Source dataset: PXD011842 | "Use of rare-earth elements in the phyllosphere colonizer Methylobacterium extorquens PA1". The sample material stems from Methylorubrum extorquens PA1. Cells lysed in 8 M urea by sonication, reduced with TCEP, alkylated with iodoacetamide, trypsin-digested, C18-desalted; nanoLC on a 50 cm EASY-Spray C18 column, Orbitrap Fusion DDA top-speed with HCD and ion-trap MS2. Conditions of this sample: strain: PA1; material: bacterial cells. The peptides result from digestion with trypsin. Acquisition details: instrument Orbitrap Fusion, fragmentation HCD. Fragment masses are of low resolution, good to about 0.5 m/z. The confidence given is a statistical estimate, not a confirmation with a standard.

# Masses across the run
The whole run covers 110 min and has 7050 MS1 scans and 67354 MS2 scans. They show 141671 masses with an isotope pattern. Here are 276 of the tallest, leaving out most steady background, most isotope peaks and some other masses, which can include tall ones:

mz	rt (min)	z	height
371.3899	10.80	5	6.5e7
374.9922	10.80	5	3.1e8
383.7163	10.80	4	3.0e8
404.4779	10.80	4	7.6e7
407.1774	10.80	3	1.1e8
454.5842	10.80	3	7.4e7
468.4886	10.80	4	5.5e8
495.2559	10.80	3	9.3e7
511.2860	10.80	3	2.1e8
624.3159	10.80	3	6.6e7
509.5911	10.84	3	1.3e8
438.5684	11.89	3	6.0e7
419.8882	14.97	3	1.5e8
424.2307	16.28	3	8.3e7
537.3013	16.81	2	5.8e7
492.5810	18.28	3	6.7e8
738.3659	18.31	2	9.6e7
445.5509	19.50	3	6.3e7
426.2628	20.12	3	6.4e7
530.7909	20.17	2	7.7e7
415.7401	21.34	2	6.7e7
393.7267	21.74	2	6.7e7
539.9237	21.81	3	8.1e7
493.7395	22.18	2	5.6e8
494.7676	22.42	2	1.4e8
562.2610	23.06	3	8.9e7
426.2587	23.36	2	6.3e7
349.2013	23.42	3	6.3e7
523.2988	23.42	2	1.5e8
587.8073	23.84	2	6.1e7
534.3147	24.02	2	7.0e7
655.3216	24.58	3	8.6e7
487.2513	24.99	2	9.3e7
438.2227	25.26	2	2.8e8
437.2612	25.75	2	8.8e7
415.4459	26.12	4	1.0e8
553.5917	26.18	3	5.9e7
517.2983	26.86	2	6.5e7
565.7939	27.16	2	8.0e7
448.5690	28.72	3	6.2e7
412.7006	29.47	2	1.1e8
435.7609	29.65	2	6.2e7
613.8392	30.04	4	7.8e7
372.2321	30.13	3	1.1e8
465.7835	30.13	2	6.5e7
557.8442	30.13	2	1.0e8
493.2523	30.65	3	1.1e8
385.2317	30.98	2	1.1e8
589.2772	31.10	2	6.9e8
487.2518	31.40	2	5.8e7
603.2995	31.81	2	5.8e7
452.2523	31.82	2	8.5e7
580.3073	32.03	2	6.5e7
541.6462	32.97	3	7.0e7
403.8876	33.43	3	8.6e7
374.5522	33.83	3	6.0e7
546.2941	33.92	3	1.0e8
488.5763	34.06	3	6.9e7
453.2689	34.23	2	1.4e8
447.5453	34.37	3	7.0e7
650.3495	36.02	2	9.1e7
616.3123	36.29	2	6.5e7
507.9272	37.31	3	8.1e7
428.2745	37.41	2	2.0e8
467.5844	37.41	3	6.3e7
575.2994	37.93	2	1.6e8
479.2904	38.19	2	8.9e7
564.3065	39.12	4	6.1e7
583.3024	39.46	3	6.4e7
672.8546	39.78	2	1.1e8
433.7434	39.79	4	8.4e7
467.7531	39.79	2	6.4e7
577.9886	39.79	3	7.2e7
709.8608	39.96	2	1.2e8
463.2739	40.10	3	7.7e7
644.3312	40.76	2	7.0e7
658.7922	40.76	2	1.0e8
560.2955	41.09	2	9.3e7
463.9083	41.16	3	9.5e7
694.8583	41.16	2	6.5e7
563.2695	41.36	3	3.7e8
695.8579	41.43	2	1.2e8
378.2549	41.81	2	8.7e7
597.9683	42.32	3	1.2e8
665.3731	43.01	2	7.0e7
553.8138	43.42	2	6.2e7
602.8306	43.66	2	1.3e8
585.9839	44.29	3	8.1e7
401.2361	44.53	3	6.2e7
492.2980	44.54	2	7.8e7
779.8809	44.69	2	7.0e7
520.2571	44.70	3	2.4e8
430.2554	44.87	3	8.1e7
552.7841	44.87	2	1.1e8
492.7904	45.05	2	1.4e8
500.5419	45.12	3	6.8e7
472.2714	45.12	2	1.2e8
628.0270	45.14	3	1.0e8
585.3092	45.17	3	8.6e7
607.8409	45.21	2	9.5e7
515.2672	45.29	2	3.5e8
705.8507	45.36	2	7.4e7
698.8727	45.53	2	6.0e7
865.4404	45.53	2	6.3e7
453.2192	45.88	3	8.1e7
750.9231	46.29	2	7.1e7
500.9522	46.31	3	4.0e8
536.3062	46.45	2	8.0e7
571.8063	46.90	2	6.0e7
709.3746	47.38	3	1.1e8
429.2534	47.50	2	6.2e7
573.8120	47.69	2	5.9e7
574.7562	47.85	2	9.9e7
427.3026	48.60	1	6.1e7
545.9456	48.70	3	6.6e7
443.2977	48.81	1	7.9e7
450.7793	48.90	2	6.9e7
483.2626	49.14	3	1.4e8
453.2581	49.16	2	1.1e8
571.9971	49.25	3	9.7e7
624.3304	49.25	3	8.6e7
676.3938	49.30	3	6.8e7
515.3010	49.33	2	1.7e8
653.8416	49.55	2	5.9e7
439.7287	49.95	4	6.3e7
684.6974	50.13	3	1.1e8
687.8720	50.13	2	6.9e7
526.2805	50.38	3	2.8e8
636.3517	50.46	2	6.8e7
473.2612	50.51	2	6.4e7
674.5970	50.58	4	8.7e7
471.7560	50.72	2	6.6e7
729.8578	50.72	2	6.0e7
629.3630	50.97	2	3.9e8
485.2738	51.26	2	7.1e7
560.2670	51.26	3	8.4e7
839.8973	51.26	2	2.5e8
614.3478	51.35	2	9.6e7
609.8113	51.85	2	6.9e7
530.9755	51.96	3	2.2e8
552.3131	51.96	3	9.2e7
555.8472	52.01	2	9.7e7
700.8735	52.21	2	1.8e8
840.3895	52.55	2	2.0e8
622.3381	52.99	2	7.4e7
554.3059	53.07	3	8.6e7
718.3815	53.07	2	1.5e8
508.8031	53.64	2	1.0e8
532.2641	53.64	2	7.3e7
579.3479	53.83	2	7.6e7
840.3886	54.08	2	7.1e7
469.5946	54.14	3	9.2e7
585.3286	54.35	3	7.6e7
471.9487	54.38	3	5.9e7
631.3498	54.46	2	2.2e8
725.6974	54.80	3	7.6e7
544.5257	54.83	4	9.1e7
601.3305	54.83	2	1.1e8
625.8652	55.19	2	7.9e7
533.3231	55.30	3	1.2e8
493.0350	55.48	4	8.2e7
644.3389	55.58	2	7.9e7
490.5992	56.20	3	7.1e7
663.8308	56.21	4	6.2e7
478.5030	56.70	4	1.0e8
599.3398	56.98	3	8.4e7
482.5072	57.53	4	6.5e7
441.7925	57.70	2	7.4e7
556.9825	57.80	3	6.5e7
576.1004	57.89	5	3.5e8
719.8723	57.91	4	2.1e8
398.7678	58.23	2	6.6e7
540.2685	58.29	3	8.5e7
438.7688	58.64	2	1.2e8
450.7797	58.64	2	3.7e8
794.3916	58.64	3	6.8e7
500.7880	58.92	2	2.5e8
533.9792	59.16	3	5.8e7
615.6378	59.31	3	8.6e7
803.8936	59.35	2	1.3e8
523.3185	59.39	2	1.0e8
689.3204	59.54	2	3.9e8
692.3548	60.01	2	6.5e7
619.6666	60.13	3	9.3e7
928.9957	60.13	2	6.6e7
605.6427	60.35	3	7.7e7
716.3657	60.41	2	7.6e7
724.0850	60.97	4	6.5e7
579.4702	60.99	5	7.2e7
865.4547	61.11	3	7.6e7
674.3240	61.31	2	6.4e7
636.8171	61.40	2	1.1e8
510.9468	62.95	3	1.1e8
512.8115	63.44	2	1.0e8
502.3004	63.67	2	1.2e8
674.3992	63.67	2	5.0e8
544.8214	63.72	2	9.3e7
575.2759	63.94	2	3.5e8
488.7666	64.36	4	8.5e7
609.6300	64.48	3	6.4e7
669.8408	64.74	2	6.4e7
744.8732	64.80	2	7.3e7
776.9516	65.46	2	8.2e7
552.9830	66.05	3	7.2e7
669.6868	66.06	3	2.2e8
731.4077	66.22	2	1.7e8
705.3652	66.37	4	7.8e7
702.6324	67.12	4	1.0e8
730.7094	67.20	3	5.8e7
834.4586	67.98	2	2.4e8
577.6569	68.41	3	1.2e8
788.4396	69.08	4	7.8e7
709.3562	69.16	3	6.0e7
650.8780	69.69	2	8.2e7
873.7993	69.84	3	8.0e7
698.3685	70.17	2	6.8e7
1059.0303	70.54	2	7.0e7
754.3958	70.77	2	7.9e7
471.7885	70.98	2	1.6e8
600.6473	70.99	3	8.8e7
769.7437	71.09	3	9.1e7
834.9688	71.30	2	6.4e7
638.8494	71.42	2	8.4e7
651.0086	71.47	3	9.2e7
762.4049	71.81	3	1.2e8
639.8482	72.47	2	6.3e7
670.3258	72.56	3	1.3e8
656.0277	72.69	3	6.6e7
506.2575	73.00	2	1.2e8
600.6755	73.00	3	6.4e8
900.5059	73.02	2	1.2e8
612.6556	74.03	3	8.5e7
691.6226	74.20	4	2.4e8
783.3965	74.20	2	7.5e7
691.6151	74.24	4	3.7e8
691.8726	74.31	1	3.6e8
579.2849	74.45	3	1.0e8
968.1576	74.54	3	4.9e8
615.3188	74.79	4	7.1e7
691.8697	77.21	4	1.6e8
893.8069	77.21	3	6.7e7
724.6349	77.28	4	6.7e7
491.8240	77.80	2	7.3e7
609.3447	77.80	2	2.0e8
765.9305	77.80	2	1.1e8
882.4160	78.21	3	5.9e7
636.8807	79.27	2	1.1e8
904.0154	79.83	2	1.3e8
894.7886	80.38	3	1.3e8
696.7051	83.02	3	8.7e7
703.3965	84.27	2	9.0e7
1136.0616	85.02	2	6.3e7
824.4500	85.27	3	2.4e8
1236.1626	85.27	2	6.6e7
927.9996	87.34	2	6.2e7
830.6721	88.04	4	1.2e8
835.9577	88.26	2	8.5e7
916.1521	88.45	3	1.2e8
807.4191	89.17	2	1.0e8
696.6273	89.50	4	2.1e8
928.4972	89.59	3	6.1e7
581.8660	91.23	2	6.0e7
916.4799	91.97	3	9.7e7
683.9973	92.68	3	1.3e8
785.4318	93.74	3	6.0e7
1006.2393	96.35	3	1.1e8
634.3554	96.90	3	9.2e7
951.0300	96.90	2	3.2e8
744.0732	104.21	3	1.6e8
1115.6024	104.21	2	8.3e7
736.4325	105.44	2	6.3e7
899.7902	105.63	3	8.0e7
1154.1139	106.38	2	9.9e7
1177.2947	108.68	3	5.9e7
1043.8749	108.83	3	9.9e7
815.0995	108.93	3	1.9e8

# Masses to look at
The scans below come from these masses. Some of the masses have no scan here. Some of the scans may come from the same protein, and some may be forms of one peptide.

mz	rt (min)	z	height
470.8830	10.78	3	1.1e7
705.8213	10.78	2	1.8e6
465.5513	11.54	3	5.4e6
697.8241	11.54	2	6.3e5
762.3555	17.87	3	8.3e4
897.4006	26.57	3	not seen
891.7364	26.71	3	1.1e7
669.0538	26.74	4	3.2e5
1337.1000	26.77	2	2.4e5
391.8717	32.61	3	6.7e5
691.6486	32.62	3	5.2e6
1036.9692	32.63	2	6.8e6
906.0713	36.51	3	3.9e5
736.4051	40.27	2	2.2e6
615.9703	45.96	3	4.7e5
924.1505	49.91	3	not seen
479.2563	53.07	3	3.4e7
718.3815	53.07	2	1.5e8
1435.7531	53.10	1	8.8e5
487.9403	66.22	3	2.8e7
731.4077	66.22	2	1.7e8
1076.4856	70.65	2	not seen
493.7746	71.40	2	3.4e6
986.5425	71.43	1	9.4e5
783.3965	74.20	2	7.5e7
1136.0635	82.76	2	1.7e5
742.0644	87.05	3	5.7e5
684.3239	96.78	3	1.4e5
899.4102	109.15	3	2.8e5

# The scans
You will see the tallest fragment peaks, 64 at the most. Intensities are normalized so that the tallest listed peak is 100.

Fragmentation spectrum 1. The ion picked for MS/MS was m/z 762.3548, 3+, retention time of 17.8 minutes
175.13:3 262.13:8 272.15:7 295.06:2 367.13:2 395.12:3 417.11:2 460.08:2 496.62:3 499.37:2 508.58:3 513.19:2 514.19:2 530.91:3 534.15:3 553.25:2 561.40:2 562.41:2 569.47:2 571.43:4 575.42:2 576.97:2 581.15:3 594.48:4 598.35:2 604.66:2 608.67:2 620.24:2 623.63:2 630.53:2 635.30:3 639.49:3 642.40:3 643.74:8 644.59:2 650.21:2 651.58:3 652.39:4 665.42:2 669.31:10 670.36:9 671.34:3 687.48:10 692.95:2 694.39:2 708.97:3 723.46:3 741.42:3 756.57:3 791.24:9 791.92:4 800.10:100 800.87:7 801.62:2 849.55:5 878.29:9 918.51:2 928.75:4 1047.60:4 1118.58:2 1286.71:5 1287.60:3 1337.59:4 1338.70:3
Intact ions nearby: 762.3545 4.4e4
Peak labels:
175.13,y1
262.13,y2
513.19,b7-H2O
643.74,y12²⁺
669.31,b9-H2O
687.48,y13²⁺ or b9
791.24,y16-H2O²⁺ or y16-NH3²⁺
800.10,y16²⁺
849.55,y17²⁺
878.29,y18²⁺
918.51,y8
928.75,y19²⁺
1047.60,y9
1118.58,y10
1286.71,y12
1287.60,y12 M+1
Call: GGGSGNTGVPGASPAAEGNKNQDSR
Confidence: fairly confident
Protein: Lipoprotein (KEC54_19145, A0AAX3WDE1, Methylorubrum extorquens)

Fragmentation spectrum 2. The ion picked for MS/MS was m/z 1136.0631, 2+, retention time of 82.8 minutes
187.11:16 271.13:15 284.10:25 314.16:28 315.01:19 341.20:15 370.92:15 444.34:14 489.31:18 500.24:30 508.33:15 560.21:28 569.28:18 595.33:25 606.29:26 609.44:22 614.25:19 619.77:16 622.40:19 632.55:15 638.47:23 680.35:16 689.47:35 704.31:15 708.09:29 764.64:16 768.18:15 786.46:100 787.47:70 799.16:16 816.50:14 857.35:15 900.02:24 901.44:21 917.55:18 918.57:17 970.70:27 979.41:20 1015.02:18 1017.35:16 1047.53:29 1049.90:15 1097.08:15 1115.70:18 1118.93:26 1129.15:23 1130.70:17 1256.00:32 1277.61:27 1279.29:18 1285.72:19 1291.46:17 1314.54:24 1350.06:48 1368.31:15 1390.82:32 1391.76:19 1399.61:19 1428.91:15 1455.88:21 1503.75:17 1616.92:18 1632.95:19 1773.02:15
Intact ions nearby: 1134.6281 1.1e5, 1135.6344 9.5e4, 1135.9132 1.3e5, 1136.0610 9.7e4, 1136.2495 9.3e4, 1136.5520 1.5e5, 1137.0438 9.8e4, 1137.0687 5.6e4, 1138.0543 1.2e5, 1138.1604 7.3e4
Peak labels:
314.16,b3
500.24,b4
614.25,b5
689.47,y7
786.46,y8
816.50,b7
857.35,y9
917.55,b8
970.70,y10 or y19-H2O²⁺
1455.88,y15
Call: SPEWNSDTVTAILAPEGVDAAK
Confidence: confident
Protein: Serine--glyoxylate aminotransferase (KEC54_10185, A0AAX3WMZ9, Methylorubrum extorquens)

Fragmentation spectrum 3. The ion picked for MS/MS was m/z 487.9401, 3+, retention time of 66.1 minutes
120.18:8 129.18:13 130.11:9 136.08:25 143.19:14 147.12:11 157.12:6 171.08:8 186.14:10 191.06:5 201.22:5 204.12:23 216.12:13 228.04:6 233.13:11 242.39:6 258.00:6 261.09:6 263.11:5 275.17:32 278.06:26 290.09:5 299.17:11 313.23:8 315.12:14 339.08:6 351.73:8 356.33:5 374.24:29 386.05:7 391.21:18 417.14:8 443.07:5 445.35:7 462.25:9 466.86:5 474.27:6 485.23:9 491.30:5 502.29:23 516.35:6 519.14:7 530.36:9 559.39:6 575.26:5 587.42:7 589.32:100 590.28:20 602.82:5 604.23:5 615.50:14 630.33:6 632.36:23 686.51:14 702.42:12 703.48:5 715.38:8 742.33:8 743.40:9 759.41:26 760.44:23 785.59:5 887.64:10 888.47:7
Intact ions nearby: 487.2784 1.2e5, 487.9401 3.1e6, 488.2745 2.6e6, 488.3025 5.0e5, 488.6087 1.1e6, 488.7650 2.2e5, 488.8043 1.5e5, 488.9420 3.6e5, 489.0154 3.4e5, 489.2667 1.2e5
Peak labels:
136.08,imm(Y)
147.12,y1
186.14,y2-H2O
204.12,y2
261.09,b2-NH3
275.17,y3
278.06,b2
351.73,y7²⁺
356.33,y4-H2O
374.24,y4
391.21,b3
462.25,b4
485.23,y5-NH3
502.29,y5
575.26,b5
589.32,y6
590.28,y6 M+1
632.36,b6
702.42,y7
743.40,b8-NH3
759.41,y8
887.64,y10
888.47,y10 M+1
Call: YNLALGAGLSQVAGK
Confidence: confident
Protein: Serine--glyoxylate aminotransferase (KEC54_10185, A0AAX3WMZ9, Methylorubrum extorquens)

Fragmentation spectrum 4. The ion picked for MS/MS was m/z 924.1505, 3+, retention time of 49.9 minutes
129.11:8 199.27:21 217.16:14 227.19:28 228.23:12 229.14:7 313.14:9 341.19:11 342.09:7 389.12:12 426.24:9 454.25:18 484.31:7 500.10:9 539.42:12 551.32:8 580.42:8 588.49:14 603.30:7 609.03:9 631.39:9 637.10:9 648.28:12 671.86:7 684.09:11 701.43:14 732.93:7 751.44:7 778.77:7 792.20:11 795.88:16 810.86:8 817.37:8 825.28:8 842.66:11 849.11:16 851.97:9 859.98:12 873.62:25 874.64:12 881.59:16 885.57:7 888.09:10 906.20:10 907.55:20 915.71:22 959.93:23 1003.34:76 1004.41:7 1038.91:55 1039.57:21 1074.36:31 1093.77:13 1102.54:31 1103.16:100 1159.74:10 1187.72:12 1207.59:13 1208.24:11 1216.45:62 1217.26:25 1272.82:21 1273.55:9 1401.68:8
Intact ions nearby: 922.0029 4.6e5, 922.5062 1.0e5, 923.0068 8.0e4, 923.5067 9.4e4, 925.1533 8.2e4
Peak labels:
199.27,a2 or b4²⁺
227.19,b2
426.24,a5
454.25,b5
539.42,a6
580.42,y12²⁺
588.49,y6
609.03,y13²⁺
701.43,y15²⁺
792.20,y26³⁺
795.88,y17²⁺
849.11,y28³⁺
859.98,y18²⁺
873.62,y9
874.64,y9 M+1
885.57,b20²⁺
959.93,y20²⁺
1003.34,y21²⁺
1038.91,y22²⁺
1074.36,y23²⁺
1093.77,y24-H2O²⁺
1102.54,y24²⁺
1159.74,y12
1187.72,y26²⁺
1216.45,y13 or y27²⁺
1272.82,y28²⁺
1401.68,y15
Call: LLIGGLGAASAQETSGQGASKPSTPAGTSR
Confidence: confident
Protein: Lipoprotein (KEC54_19145, A0AAX3WDE1, Methylorubrum extorquens)

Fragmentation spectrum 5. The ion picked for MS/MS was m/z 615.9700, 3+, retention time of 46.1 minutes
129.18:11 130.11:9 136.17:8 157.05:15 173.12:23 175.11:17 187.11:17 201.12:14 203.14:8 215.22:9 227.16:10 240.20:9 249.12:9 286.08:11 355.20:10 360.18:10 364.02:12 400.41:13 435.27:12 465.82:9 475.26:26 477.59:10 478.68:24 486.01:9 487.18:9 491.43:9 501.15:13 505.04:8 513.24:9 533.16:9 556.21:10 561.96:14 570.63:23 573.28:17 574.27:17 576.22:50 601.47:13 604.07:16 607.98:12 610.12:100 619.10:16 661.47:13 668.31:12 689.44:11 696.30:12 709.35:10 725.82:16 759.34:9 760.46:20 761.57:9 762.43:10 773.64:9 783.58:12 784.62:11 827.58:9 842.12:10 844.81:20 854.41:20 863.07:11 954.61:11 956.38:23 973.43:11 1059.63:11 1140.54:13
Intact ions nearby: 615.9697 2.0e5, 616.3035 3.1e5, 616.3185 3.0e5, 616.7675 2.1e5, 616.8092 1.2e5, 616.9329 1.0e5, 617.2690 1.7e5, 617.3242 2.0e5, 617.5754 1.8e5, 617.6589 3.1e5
Peak labels:
175.11,y1
360.18,y3
475.26,y4
576.22,y5
610.12,precursor-H2O³⁺
689.44,y6
760.46,y7
761.57,y7 M+1
973.43,b8
Call: QSDEREVEIALTDQGR
Confidence: confident
Protein: MarR family transcriptional regulator (BK022_02090, A0A1S1PA27, Methylorubrum extorquens)

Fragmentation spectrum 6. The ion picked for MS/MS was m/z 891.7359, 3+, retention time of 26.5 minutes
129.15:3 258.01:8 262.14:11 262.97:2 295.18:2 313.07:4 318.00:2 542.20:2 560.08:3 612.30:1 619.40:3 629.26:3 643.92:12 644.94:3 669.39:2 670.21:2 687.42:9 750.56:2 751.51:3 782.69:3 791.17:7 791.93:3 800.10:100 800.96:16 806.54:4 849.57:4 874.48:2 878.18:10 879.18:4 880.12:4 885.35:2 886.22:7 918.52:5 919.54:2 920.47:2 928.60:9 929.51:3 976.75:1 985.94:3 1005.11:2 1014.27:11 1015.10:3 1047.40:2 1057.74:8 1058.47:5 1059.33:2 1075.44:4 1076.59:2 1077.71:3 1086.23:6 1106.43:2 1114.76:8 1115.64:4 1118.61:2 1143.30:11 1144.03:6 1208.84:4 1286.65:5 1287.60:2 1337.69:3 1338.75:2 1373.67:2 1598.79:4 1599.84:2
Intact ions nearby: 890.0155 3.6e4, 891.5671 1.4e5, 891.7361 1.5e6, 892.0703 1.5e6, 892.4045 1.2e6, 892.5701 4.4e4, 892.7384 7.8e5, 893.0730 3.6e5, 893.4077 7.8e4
Against scan 1, the neutral mass is about 388.14 Da heavier. Recurring here: that scan's y8, y10, y12, y12²⁺, y16²⁺, y17²⁺, y18²⁺ and y19²⁺.
Peak labels:
129.15,b2
258.01,b3
262.14,y2
629.26,b8-H2O
643.92,y12²⁺
687.42,y13²⁺
751.51,y15²⁺
800.10,y16²⁺
849.57,y17²⁺
878.18,y18²⁺
918.52,y8
919.54,y8 M+1
928.60,y19²⁺
985.94,y20²⁺
1014.27,y21²⁺
1057.74,y22²⁺
1058.47,b13-NH3
1059.33,b13-NH3 M+1
1075.44,b13
1076.59,b13 M+1
1086.23,y23²⁺
1114.76,y24²⁺
1118.61,y10
1143.30,y25²⁺
1208.84,y26²⁺
1286.65,y12
1287.60,y12 M+1
1373.67,y13
1598.79,y16
1599.84,y16 M+1
Call: AGEMGGGSGNTGVPGASPAAEGNKNQDSR
Confidence: confident
Protein: Lipoprotein (KEC54_19145, A0AAX3WDE1, Methylorubrum extorquens)

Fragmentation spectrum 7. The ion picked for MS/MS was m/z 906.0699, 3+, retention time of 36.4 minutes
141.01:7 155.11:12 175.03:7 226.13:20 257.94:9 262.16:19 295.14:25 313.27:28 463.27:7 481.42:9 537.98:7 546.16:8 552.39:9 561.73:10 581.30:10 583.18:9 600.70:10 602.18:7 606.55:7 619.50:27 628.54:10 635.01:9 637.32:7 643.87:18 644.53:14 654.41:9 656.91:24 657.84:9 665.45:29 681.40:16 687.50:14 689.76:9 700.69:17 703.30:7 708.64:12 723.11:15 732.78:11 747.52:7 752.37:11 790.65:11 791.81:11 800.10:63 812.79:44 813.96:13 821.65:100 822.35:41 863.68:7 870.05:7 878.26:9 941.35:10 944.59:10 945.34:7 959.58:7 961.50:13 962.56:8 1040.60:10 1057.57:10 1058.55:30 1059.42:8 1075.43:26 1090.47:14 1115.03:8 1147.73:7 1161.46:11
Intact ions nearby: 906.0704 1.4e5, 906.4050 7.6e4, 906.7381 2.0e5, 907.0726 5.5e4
Peak labels:
175.03,y1
262.16,y2
481.42,y8²⁺
581.30,y10²⁺ or y17³⁺
602.18,y5-NH3
665.45,y12²⁺
812.79,y16-H2O²⁺ or y16-NH3²⁺
821.65,y16²⁺
863.68,y27³⁺
878.26,b21²⁺
961.50,y8
962.56,y8 M+1
1040.60,b24-H2O²⁺
1075.43,b13
1090.47,y9
1161.46,y10
Call: AGEMGGGSGNTGVPGASPAAEGNK(+43.01)NQDSR
Confidence: tentative
Protein: Lipoprotein (KEC54_19145, A0AAX3WDE1, Methylorubrum extorquens), if the peptide is right

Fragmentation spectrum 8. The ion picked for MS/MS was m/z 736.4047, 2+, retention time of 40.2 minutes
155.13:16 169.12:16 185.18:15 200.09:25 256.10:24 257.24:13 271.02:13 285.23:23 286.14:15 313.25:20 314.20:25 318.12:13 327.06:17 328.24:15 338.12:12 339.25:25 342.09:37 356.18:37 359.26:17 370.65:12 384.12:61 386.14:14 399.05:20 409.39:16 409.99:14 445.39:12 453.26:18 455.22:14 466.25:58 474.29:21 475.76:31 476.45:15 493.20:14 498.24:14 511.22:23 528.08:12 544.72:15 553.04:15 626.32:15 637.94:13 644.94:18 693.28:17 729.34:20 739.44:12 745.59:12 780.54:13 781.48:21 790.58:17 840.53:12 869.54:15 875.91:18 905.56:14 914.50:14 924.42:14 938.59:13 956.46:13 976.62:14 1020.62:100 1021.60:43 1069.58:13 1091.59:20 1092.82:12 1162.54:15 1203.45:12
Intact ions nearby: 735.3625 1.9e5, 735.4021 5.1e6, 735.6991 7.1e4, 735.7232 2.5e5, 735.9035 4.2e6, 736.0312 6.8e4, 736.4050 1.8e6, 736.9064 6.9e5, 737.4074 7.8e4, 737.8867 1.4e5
Peak labels: none
Call: no reliable match

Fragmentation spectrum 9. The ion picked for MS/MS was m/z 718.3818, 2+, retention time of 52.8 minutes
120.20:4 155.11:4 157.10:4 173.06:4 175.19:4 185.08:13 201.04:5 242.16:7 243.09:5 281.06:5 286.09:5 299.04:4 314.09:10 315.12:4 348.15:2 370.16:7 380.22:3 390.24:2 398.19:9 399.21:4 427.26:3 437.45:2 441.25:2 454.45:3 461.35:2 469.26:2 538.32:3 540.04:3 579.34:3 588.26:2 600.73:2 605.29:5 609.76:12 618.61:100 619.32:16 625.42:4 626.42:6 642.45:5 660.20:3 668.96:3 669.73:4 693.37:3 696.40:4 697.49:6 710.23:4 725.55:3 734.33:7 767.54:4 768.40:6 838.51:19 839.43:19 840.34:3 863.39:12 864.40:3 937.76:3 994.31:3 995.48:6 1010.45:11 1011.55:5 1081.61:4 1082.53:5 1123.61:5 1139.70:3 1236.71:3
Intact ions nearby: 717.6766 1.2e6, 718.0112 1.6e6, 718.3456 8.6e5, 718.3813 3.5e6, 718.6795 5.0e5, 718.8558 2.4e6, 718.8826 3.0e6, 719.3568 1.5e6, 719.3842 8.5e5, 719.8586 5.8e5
Peak labels:
157.10,y1-H2O
173.06,a2
175.19,y1
201.04,b2
538.32,y4
609.76,y13-H2O²⁺ or y13-NH3²⁺
618.61,y13²⁺
625.42,y5
696.40,y6
767.54,y7
838.51,y8
1081.61,y11
Call: VTPGSGVAAASSYLR
Confidence: confident
Protein: Serine--glyoxylate aminotransferase (KEC54_10185, A0AAX3WMZ9, Methylorubrum extorquens)

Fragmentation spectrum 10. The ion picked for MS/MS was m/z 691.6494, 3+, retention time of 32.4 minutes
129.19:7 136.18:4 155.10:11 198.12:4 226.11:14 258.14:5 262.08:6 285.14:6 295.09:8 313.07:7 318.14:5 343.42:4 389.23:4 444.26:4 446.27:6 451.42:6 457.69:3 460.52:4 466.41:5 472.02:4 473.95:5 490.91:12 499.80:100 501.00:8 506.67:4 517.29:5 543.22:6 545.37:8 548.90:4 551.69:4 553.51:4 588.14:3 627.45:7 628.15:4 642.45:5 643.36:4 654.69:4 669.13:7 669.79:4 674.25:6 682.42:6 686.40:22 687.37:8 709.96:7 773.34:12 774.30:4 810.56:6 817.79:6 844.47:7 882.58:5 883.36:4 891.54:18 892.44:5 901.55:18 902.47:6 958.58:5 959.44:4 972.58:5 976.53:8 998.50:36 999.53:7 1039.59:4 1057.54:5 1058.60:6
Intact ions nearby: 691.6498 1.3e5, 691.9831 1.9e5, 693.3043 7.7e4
Relative to scan 6, this peptide measures about 600.26 Da lighter. The peaks in common include scan 6's b3. Shifted by that mass, divided by the ion's charge: that scan's y8 to 318.14 (y3 here), y12 to 686.40 (y7 here), y13 to 773.34 (y8 here), y16 to 998.50 (y11 here), y16²⁺ to 499.80 (y11²⁺ here).
Peak labels:
258.14,b3
295.09,y6²⁺
318.14,y3
389.23,b4
446.27,b5
499.80,y11²⁺
686.40,y7
687.37,y7 M+1
773.34,y8
774.30,y8 M+1
844.47,y9
891.54,a11
901.55,y10
976.53,b12
998.50,y11
999.53,y11 M+1
Call: AGEMGGGSGNTGVPGASPAAEGNK
Confidence: confident
Protein: Lipoprotein (KEC54_19145, A0AAX3WDE1, Methylorubrum extorquens)

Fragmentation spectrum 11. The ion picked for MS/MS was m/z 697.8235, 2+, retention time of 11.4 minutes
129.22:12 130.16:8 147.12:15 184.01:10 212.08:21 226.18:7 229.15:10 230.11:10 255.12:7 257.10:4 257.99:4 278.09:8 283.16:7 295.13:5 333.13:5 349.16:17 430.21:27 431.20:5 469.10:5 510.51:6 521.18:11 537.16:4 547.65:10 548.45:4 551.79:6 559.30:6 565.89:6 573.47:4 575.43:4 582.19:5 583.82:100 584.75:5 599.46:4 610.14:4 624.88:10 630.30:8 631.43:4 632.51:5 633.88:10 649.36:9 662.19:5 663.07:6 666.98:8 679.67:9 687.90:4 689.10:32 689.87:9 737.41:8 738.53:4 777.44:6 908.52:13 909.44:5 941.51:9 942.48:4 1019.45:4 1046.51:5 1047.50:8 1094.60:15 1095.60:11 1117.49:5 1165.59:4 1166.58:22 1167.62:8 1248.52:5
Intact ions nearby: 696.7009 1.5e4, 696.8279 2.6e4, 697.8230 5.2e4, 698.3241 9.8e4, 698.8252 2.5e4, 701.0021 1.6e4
Peak labels:
129.22,b2
147.12,y1
212.08,b3-H2O
230.11,b3
278.09,y2
283.16,b4-H2O
349.16,y3
469.10,b6-H2O
521.18,y5
547.65,y10²⁺
624.88,b13²⁺ or y12-H2O²⁺
633.88,y12²⁺
649.36,y6
689.10,precursor-H2O²⁺
777.44,y7
908.52,y8
909.44,y8 M+1
1019.45,y9-H2O
1046.51,b11
1094.60,y10
1095.60,y10 M+1
1117.49,b12
1165.59,y11
Call: AGTAGEMQKGDAMK
Confidence: confident
Protein: Lipoprotein (KEC54_19145, A0AAX3WDE1, Methylorubrum extorquens)

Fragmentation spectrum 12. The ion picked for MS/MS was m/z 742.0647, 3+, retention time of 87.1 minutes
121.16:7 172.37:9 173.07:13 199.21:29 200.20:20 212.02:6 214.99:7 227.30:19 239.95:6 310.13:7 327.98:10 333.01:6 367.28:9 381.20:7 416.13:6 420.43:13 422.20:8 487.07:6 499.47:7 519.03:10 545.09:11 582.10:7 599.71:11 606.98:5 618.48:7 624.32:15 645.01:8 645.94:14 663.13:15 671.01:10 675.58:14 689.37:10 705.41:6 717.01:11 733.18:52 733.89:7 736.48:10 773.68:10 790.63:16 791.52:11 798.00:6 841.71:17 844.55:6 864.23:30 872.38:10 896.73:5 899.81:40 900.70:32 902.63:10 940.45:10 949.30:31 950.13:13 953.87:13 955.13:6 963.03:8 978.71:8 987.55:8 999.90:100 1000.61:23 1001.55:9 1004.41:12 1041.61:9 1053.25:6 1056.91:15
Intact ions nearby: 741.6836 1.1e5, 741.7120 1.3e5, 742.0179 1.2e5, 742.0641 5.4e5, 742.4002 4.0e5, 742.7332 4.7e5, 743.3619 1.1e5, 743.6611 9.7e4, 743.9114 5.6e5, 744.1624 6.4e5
Peak labels:
199.21,a2
227.30,b2
310.13,b3-H2O
733.18,y13²⁺
790.63,y14²⁺
844.55,y7-NH3
864.23,y15²⁺
899.81,y16²⁺
949.30,y17²⁺
999.90,y18²⁺
Call: ILTVAFDGGGRFELPAEYLR
Confidence: fairly confident
Protein: DUF971 domain-containing protein (KEC54_14940, A0AAX3WR47, Methylorubrum extorquens)

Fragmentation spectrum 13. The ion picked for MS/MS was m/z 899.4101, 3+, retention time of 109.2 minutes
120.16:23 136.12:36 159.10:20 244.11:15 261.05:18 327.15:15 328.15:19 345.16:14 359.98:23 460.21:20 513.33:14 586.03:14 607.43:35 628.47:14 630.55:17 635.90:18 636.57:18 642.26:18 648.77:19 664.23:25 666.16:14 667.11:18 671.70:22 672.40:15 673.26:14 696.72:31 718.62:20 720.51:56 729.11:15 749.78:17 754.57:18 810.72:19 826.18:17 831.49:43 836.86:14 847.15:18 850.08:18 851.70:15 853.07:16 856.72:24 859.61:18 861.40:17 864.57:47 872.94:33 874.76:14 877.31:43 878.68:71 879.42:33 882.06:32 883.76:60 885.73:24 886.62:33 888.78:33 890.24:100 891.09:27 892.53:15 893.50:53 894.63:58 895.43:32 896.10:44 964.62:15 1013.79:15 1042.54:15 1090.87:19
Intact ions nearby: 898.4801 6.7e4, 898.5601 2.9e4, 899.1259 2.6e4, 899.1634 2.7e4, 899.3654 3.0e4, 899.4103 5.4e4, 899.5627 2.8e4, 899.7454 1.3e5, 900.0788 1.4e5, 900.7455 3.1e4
Peak labels:
120.16,imm(F)
136.12,imm(Y)
159.10,imm(W)
261.05,b2
345.16,y3
460.21,y4
607.43,y5
720.51,y6
850.08,b14²⁺
883.76,y7
893.50,precursor-H2O³⁺
896.10,y15²⁺
964.62,y16²⁺
Call: LFFDDMHDTGIYGWDYLFDLGR
Confidence: fairly confident
Protein: DUF971 domain-containing protein (KEC54_14940, A0AAX3WR47, Methylorubrum extorquens)

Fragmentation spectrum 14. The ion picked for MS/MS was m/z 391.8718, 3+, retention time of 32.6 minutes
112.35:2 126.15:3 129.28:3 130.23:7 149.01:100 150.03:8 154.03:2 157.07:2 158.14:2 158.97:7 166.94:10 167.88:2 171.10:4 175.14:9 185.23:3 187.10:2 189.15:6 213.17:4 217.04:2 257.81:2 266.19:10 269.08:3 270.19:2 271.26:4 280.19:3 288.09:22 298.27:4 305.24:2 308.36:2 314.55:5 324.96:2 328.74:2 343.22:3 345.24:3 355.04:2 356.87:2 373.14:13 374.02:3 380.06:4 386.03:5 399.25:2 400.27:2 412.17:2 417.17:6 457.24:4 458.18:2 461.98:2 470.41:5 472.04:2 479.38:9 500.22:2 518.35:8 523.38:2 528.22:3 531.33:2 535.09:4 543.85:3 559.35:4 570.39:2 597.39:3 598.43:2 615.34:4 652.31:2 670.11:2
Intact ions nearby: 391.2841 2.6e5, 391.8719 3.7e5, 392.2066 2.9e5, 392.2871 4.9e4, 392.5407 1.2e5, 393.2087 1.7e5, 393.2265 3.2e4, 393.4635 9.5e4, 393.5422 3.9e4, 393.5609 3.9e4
Peak labels:
175.14,y1
217.04,b2
288.09,y2
373.14,b3
374.02,b3 M+1
417.17,y3
479.38,y7²⁺
518.35,y4
559.35,b4
615.34,y5
Call: SERWPTEIR
Confidence: confident
Protein: DUF971 domain-containing protein (KEC54_14940, A0AAX3WR47, Methylorubrum extorquens)

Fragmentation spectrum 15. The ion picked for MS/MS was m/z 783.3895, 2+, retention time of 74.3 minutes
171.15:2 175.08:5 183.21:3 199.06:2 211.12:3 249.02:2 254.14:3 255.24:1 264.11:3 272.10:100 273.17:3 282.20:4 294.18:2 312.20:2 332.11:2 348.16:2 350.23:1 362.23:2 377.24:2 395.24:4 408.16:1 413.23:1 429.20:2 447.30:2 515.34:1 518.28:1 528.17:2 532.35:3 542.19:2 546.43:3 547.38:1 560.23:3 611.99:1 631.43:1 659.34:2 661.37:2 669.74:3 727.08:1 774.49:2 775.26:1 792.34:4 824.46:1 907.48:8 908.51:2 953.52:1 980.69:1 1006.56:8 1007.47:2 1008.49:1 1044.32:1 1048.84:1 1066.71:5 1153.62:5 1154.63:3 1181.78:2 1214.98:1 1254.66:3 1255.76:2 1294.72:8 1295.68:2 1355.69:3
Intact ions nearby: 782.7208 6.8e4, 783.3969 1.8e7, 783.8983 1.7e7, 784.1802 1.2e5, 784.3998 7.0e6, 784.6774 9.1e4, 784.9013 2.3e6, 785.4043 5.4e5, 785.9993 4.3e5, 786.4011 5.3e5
Peak labels: none
Call: unidentified

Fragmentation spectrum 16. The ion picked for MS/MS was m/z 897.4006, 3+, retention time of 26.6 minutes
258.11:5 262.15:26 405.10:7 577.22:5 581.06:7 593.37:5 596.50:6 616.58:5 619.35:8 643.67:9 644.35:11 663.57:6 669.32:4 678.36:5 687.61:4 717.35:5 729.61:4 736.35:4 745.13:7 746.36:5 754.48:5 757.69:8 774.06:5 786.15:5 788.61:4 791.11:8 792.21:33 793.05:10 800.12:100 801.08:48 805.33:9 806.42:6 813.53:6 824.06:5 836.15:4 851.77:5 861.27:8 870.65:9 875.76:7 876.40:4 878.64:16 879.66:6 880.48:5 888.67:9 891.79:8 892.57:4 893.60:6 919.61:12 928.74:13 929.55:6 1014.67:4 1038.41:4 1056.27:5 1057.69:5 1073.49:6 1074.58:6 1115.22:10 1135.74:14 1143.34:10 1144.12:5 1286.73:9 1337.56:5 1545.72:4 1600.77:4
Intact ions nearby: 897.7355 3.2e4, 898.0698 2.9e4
Peak labels:
258.11,b3
262.15,y2
405.10,b4
619.35,y5
644.35,y12²⁺
792.21,y16-NH3²⁺
800.12,y16²⁺
878.64,y18²⁺
891.79,precursor-H2O³⁺
919.61,y8
928.74,y19²⁺
1014.67,y21²⁺
1073.49,b13-H2O
1115.22,y24²⁺
1143.34,y25²⁺
Call: AGEM(+15.99)GGGSGNTGVPGASPAAEGN(+0.98)KNQDSR
Confidence: doubtful
Alternative assignments: AGEM(+15.99)GGGSGNTGVPGASPAAEGNKNQDSR via the M+1 peak (doubtful); AGEM(+15.99)GGGSGNTGVPGASPAAEGNKN(+0.98)QDSR (doubtful)
Protein: Lipoprotein (KEC54_19145, A0AAX3WDE1, Methylorubrum extorquens), if the peptide is right

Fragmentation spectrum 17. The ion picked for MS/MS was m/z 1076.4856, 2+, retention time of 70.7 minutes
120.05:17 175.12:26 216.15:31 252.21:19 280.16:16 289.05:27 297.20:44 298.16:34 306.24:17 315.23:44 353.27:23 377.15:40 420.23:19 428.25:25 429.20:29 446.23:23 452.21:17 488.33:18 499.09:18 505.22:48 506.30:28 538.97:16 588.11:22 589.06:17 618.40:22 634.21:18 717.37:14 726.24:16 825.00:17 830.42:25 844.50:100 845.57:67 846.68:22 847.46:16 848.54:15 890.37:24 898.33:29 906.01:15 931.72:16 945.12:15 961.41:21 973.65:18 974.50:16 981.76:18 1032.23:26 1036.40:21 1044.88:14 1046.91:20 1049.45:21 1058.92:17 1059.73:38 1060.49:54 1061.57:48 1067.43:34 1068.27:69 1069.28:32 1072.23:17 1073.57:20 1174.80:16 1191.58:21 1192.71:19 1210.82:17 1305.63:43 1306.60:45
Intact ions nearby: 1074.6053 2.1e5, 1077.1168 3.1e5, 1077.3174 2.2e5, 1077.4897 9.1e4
Peak labels:
175.12,y1
216.15,b2
289.05,y2-NH3
297.20,b3-H2O
306.24,y2
315.23,b3
377.15,y3
428.25,b4-H2O
429.20,b4-NH3
446.23,b4
488.33,y4-NH3
505.22,y4
618.40,y5
717.37,b6-NH3
830.42,b7-NH3
844.50,y7
845.57,y7 M+1
961.41,b8
1060.49,y9
1067.43,precursor-H2O²⁺
1191.58,y10
1192.71,y10 M+1
1305.63,y11
Call: QSVMC(+57.02)QLNMSEPEIQAMR
Confidence: confident
Protein: MarR family transcriptional regulator (BK022_02090, A0A1S1PA27, Methylorubrum extorquens)

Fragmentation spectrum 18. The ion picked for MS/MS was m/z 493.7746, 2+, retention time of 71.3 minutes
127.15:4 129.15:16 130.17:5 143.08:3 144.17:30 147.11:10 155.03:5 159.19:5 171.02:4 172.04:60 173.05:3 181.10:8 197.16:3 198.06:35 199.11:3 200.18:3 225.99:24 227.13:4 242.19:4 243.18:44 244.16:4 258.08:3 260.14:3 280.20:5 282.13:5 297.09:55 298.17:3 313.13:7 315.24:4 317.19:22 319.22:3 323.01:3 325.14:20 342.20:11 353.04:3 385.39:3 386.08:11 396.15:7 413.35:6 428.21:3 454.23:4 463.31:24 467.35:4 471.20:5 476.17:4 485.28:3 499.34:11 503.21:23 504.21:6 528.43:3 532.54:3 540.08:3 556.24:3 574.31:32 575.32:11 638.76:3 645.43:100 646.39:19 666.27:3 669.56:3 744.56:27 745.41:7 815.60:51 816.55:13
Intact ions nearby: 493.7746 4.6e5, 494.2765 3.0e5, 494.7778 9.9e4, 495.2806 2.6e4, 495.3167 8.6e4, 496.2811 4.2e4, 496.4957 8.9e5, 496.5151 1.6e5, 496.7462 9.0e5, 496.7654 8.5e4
Peak labels:
129.15,y1-H2O
144.17,a1
147.11,y1
159.19,imm(W)
172.04,b1
225.99,b2-NH3
242.19,y2-H2O
243.18,b2
260.14,y2
317.19,y3
325.14,b3-NH3
342.20,b3
396.15,b4-NH3
413.35,b4
503.21,y4
504.21,y4 M+1
574.31,y5
575.32,y5 M+1
645.43,y6
646.39,y6 M+1
744.56,y7
745.41,y7 M+1
815.60,y8
816.55,y8 M+1
Call: (+43.01)-QAVAAWGLK
Confidence: fairly confident
Protein: Serine--glyoxylate aminotransferase (KEC54_10185, A0AAX3WMZ9, Methylorubrum extorquens)

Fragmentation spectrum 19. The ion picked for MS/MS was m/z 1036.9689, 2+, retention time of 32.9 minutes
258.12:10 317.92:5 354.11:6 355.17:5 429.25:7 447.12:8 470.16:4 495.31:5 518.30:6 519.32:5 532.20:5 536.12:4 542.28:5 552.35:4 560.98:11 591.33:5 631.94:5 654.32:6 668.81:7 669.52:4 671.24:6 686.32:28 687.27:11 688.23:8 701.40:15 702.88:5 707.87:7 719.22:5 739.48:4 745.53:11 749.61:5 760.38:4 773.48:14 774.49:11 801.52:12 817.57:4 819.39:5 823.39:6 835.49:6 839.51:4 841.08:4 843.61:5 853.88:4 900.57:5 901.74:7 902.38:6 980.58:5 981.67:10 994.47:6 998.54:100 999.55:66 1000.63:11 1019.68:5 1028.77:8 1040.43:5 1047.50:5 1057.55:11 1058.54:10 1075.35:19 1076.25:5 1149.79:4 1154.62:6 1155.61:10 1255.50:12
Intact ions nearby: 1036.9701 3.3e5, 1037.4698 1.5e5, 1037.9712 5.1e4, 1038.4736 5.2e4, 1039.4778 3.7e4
The same neutral mass as scan 10, at another charge and at about the same time. Recurring here: that scan's b3, y8 and y11.
Peak labels:
258.12,b3
429.25,y4-H2O
447.12,y4
518.30,y5
532.20,a7
542.28,b7-H2O
686.32,y7 or b9-H2O
773.48,y8
801.52,b10-NH3
902.38,b11-NH3
980.58,y11-H2O
998.54,y11
999.55,y11 M+1
1028.77,precursor-NH3²⁺
1057.55,b13-H2O
1075.35,b13
1076.25,b13 M+1
1155.61,b14-NH3
1255.50,y14
Call: AGEMGGGSGNTGVPGASPAAEGNK
Confidence: fairly confident
Protein: Lipoprotein (KEC54_19145, A0AAX3WDE1, Methylorubrum extorquens)

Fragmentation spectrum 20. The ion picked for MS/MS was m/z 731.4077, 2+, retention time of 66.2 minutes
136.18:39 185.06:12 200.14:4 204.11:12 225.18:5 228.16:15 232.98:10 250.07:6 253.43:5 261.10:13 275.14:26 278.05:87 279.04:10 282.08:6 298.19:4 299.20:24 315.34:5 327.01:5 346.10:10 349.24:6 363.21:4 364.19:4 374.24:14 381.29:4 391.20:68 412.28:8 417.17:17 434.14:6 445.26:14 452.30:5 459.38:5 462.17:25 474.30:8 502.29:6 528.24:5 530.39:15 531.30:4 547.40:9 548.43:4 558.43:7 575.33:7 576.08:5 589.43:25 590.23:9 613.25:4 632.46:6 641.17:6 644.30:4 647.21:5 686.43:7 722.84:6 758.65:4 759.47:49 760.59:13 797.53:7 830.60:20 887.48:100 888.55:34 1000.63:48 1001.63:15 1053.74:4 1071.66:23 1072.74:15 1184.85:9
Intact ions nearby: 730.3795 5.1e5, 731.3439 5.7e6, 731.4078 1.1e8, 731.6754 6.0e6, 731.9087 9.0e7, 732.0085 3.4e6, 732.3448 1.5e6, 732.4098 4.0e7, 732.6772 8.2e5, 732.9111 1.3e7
Same neutral mass as scan 3, at another charge and at about the same time. Recurring here: scan 3's b6, y2, y3, y4, y5, y6, y8 and y10.
Peak labels:
204.11,y2
250.07,a2
261.10,b2-NH3
275.14,y3
278.05,b2
363.21,a3
374.24,y4
391.20,b3
434.14,a4
445.26,b4-NH3
462.17,b4
502.29,y5
547.40,a5
558.43,b5-NH3
575.33,b5
589.43,y6
590.23,y6 M+1
632.46,b6
686.43,b7-NH3
759.47,y8
760.59,y8 M+1
830.60,y9
887.48,y10
888.55,y10 M+1
1000.63,y11
1001.63,y11 M+1
1053.74,y12-H2O
1071.66,y12
1072.74,y12 M+1
1184.85,y13
Call: YNLALGAGLSQVAGK
Confidence: confident
Protein: Serine--glyoxylate aminotransferase (KEC54_10185, A0AAX3WMZ9, Methylorubrum extorquens)

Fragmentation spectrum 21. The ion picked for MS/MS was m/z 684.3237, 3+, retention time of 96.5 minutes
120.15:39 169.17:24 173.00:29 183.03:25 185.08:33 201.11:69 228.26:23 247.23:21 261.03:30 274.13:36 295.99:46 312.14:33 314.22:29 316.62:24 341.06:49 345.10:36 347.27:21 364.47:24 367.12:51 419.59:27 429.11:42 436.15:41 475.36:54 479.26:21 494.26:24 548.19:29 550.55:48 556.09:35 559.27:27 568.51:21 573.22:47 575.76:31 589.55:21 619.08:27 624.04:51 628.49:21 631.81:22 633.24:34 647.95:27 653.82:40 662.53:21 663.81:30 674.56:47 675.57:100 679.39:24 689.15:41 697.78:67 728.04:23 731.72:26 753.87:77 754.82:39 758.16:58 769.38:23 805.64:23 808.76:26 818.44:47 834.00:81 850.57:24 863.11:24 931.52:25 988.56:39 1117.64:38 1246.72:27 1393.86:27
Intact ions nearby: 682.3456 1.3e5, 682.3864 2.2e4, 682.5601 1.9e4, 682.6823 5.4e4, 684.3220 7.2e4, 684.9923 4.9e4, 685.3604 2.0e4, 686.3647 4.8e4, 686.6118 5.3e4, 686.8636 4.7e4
Peak labels:
120.15,imm(F)
201.11,b2
312.14,y2
314.22,b3
475.36,y3
559.27,y9²⁺
624.04,y10²⁺
697.78,y11²⁺
753.87,y12²⁺
818.44,y6
834.00,y13²⁺
931.52,y7
988.56,y8
1117.64,y9
1246.72,y10
Call: EALAC(+57.02)LFEEGLEN(+0.98)VYHR
Confidence: fairly confident
Protein: Serine--glyoxylate aminotransferase (KEC54_10185, A0AAX3WMZ9, Methylorubrum extorquens)

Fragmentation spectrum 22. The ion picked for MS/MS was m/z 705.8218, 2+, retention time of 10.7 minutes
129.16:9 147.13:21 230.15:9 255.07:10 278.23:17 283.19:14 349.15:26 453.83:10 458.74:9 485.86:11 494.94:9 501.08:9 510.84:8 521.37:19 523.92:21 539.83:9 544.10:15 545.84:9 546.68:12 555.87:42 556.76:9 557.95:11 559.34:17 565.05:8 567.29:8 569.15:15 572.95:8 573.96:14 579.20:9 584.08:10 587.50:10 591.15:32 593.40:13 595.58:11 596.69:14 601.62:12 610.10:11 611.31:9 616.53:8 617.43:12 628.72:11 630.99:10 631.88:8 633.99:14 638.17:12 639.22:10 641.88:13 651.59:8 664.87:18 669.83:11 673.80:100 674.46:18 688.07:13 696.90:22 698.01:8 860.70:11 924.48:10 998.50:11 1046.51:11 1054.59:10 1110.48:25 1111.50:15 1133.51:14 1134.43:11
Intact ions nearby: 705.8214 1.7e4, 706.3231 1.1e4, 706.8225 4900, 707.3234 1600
Relative to scan 11, the neutral mass is about 16.00 Da heavier. Shared peaks include that scan's b3, y1, y2, y3 and y5. Moved by the same mass, divided by the ion's charge: scan 11's b12 to 1133.51, y8 to 924.48, y10 to 1110.48, y10²⁺ to 555.87, y12²⁺ to 641.88.
Peak labels:
129.16,b2 or y1-H2O
147.13,y1
230.15,b3
278.23,y2
283.19,b4-H2O
349.15,y3
521.37,y5
555.87,y10²⁺
591.15,y11²⁺
641.88,y12²⁺
696.90,precursor-H2O²⁺
924.48,y8
1110.48,y10
1111.50,y10 M+1
1133.51,b12
1134.43,b12 M+1
Call: AGTAGEM(+15.99)QKGDAMK
Confidence: confident
Protein: Lipoprotein (KEC54_19145, A0AAX3WDE1, Methylorubrum extorquens)

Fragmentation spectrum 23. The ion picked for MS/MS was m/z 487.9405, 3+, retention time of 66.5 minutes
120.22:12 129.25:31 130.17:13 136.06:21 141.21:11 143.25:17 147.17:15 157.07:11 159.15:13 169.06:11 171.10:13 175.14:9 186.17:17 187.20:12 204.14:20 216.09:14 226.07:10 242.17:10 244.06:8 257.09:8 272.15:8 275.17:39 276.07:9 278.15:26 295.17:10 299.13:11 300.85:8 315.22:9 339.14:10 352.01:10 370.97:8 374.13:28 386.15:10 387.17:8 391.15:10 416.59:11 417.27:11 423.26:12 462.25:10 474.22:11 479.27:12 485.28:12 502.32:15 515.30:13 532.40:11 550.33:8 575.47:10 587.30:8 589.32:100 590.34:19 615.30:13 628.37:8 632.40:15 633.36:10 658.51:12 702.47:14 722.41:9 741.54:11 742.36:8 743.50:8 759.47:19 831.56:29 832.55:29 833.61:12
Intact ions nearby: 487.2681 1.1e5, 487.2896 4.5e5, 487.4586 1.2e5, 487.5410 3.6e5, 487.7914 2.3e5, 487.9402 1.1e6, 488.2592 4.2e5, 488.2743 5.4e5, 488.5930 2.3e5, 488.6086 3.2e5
The same neutral mass as scan 20, in a different charge state and at about the same time. Shared peaks include that scan's b3, b4, b6, y2, y3, y5, y6 and y8.
Peak labels:
136.06,imm(Y)
147.17,y1
186.17,y2-H2O
204.14,y2
257.09,y3-H2O
275.17,y3
278.15,b2
374.13,y4 or b3-NH3
391.15,b3
462.25,b4
485.28,y5-NH3
502.32,y5
589.32,y6
590.34,y6 M+1
615.30,b6-NH3
632.40,b6
658.51,b14²⁺
702.47,y7
759.47,y8
Call: YNLALGAGLSQVAGK
Confidence: confident
Protein: Serine--glyoxylate aminotransferase (KEC54_10185, A0AAX3WMZ9, Methylorubrum extorquens)

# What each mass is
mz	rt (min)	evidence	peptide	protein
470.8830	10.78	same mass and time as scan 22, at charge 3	AGTAGEM(+15.99)QKGDAMK	Lipoprotein (A0AAX3WDE1)
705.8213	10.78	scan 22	AGTAGEM(+15.99)QKGDAMK	Lipoprotein (A0AAX3WDE1)
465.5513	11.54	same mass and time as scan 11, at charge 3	AGTAGEMQKGDAMK	Lipoprotein (A0AAX3WDE1)
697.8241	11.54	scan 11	AGTAGEMQKGDAMK	Lipoprotein (A0AAX3WDE1)
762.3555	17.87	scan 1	GGGSGNTGVPGASPAAEGNKNQDSR	Lipoprotein (A0AAX3WDE1)
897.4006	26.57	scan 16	AGEM(+15.99)GGGSGNTGVPGASPAAEGN(+0.98)KNQDSR (only a guess)	Lipoprotein (A0AAX3WDE1), if the peptide is right
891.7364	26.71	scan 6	AGEMGGGSGNTGVPGASPAAEGNKNQDSR	Lipoprotein (A0AAX3WDE1)
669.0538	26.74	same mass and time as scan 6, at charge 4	AGEMGGGSGNTGVPGASPAAEGNKNQDSR	Lipoprotein (A0AAX3WDE1)
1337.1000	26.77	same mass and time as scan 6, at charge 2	AGEMGGGSGNTGVPGASPAAEGNKNQDSR	Lipoprotein (A0AAX3WDE1)
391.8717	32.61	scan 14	SERWPTEIR	DUF971 domain-containing protein (A0AAX3WR47)
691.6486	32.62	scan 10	AGEMGGGSGNTGVPGASPAAEGNK	Lipoprotein (A0AAX3WDE1)
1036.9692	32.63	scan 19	AGEMGGGSGNTGVPGASPAAEGNK	Lipoprotein (A0AAX3WDE1)
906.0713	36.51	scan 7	AGEMGGGSGNTGVPGASPAAEGNK(+43.01)NQDSR (only a guess)	Lipoprotein (A0AAX3WDE1), if the peptide is right
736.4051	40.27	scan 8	unknown	-
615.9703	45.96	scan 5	QSDEREVEIALTDQGR	MarR family transcriptional regulator (A0A1S1PA27)
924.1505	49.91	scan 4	LLIGGLGAASAQETSGQGASKPSTPAGTSR	Lipoprotein (A0AAX3WDE1)
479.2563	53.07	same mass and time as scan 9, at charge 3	VTPGSGVAAASSYLR	Serine--glyoxylate aminotransferase (A0AAX3WMZ9)
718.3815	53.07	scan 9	VTPGSGVAAASSYLR	Serine--glyoxylate aminotransferase (A0AAX3WMZ9)
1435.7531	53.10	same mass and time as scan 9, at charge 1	VTPGSGVAAASSYLR	Serine--glyoxylate aminotransferase (A0AAX3WMZ9)
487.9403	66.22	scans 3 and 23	YNLALGAGLSQVAGK	Serine--glyoxylate aminotransferase (A0AAX3WMZ9)
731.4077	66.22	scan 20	YNLALGAGLSQVAGK	Serine--glyoxylate aminotransferase (A0AAX3WMZ9)
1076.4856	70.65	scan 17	QSVMC(+57.02)QLNMSEPEIQAMR	MarR family transcriptional regulator (A0A1S1PA27)
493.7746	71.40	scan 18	(+43.01)-QAVAAWGLK	Serine--glyoxylate aminotransferase (A0AAX3WMZ9)
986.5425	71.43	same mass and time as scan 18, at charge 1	(+43.01)-QAVAAWGLK	Serine--glyoxylate aminotransferase (A0AAX3WMZ9)
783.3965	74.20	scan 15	unknown	-
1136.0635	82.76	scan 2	SPEWNSDTVTAILAPEGVDAAK	Serine--glyoxylate aminotransferase (A0AAX3WMZ9)
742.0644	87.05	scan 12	ILTVAFDGGGRFELPAEYLR	DUF971 domain-containing protein (A0AAX3WR47)
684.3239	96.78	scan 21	EALAC(+57.02)LFEEGLEN(+0.98)VYHR	Serine--glyoxylate aminotransferase (A0AAX3WMZ9)
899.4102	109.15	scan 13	LFFDDMHDTGIYGWDYLFDLGR	DUF971 domain-containing protein (A0AAX3WR47)

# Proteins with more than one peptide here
- Scans 1, 4, 6, 10, 11, 19 and 22: 5 peptides of Lipoprotein (KEC54_19145, A0AAX3WDE1, Methylorubrum extorquens). These scans cover residues 13-85 of its 92 residues. Scans 7 and 16 may belong here too.
- Scans 2, 3, 9, 18, 20, 21 and 23: 5 peptides of Serine--glyoxylate aminotransferase (KEC54_10185, A0AAX3WMZ9, Methylorubrum extorquens). These scans cover residues 265-281, 291-299, 304-325, 334-348 and 381-395 of its 402 residues.
- Scans 5 and 17: 2 peptides of MarR family transcriptional regulator (BK022_02090, A0A1S1PA27, Methylorubrum extorquens). These scans cover residues 97-112 and 123-140 of its 154 residues.
- Scans 12, 13 and 14: 3 peptides of DUF971 domain-containing protein (KEC54_14940, A0AAX3WR47, Methylorubrum extorquens). These scans cover residues 2-10, 17-36 and 76-97 of its 142 residues.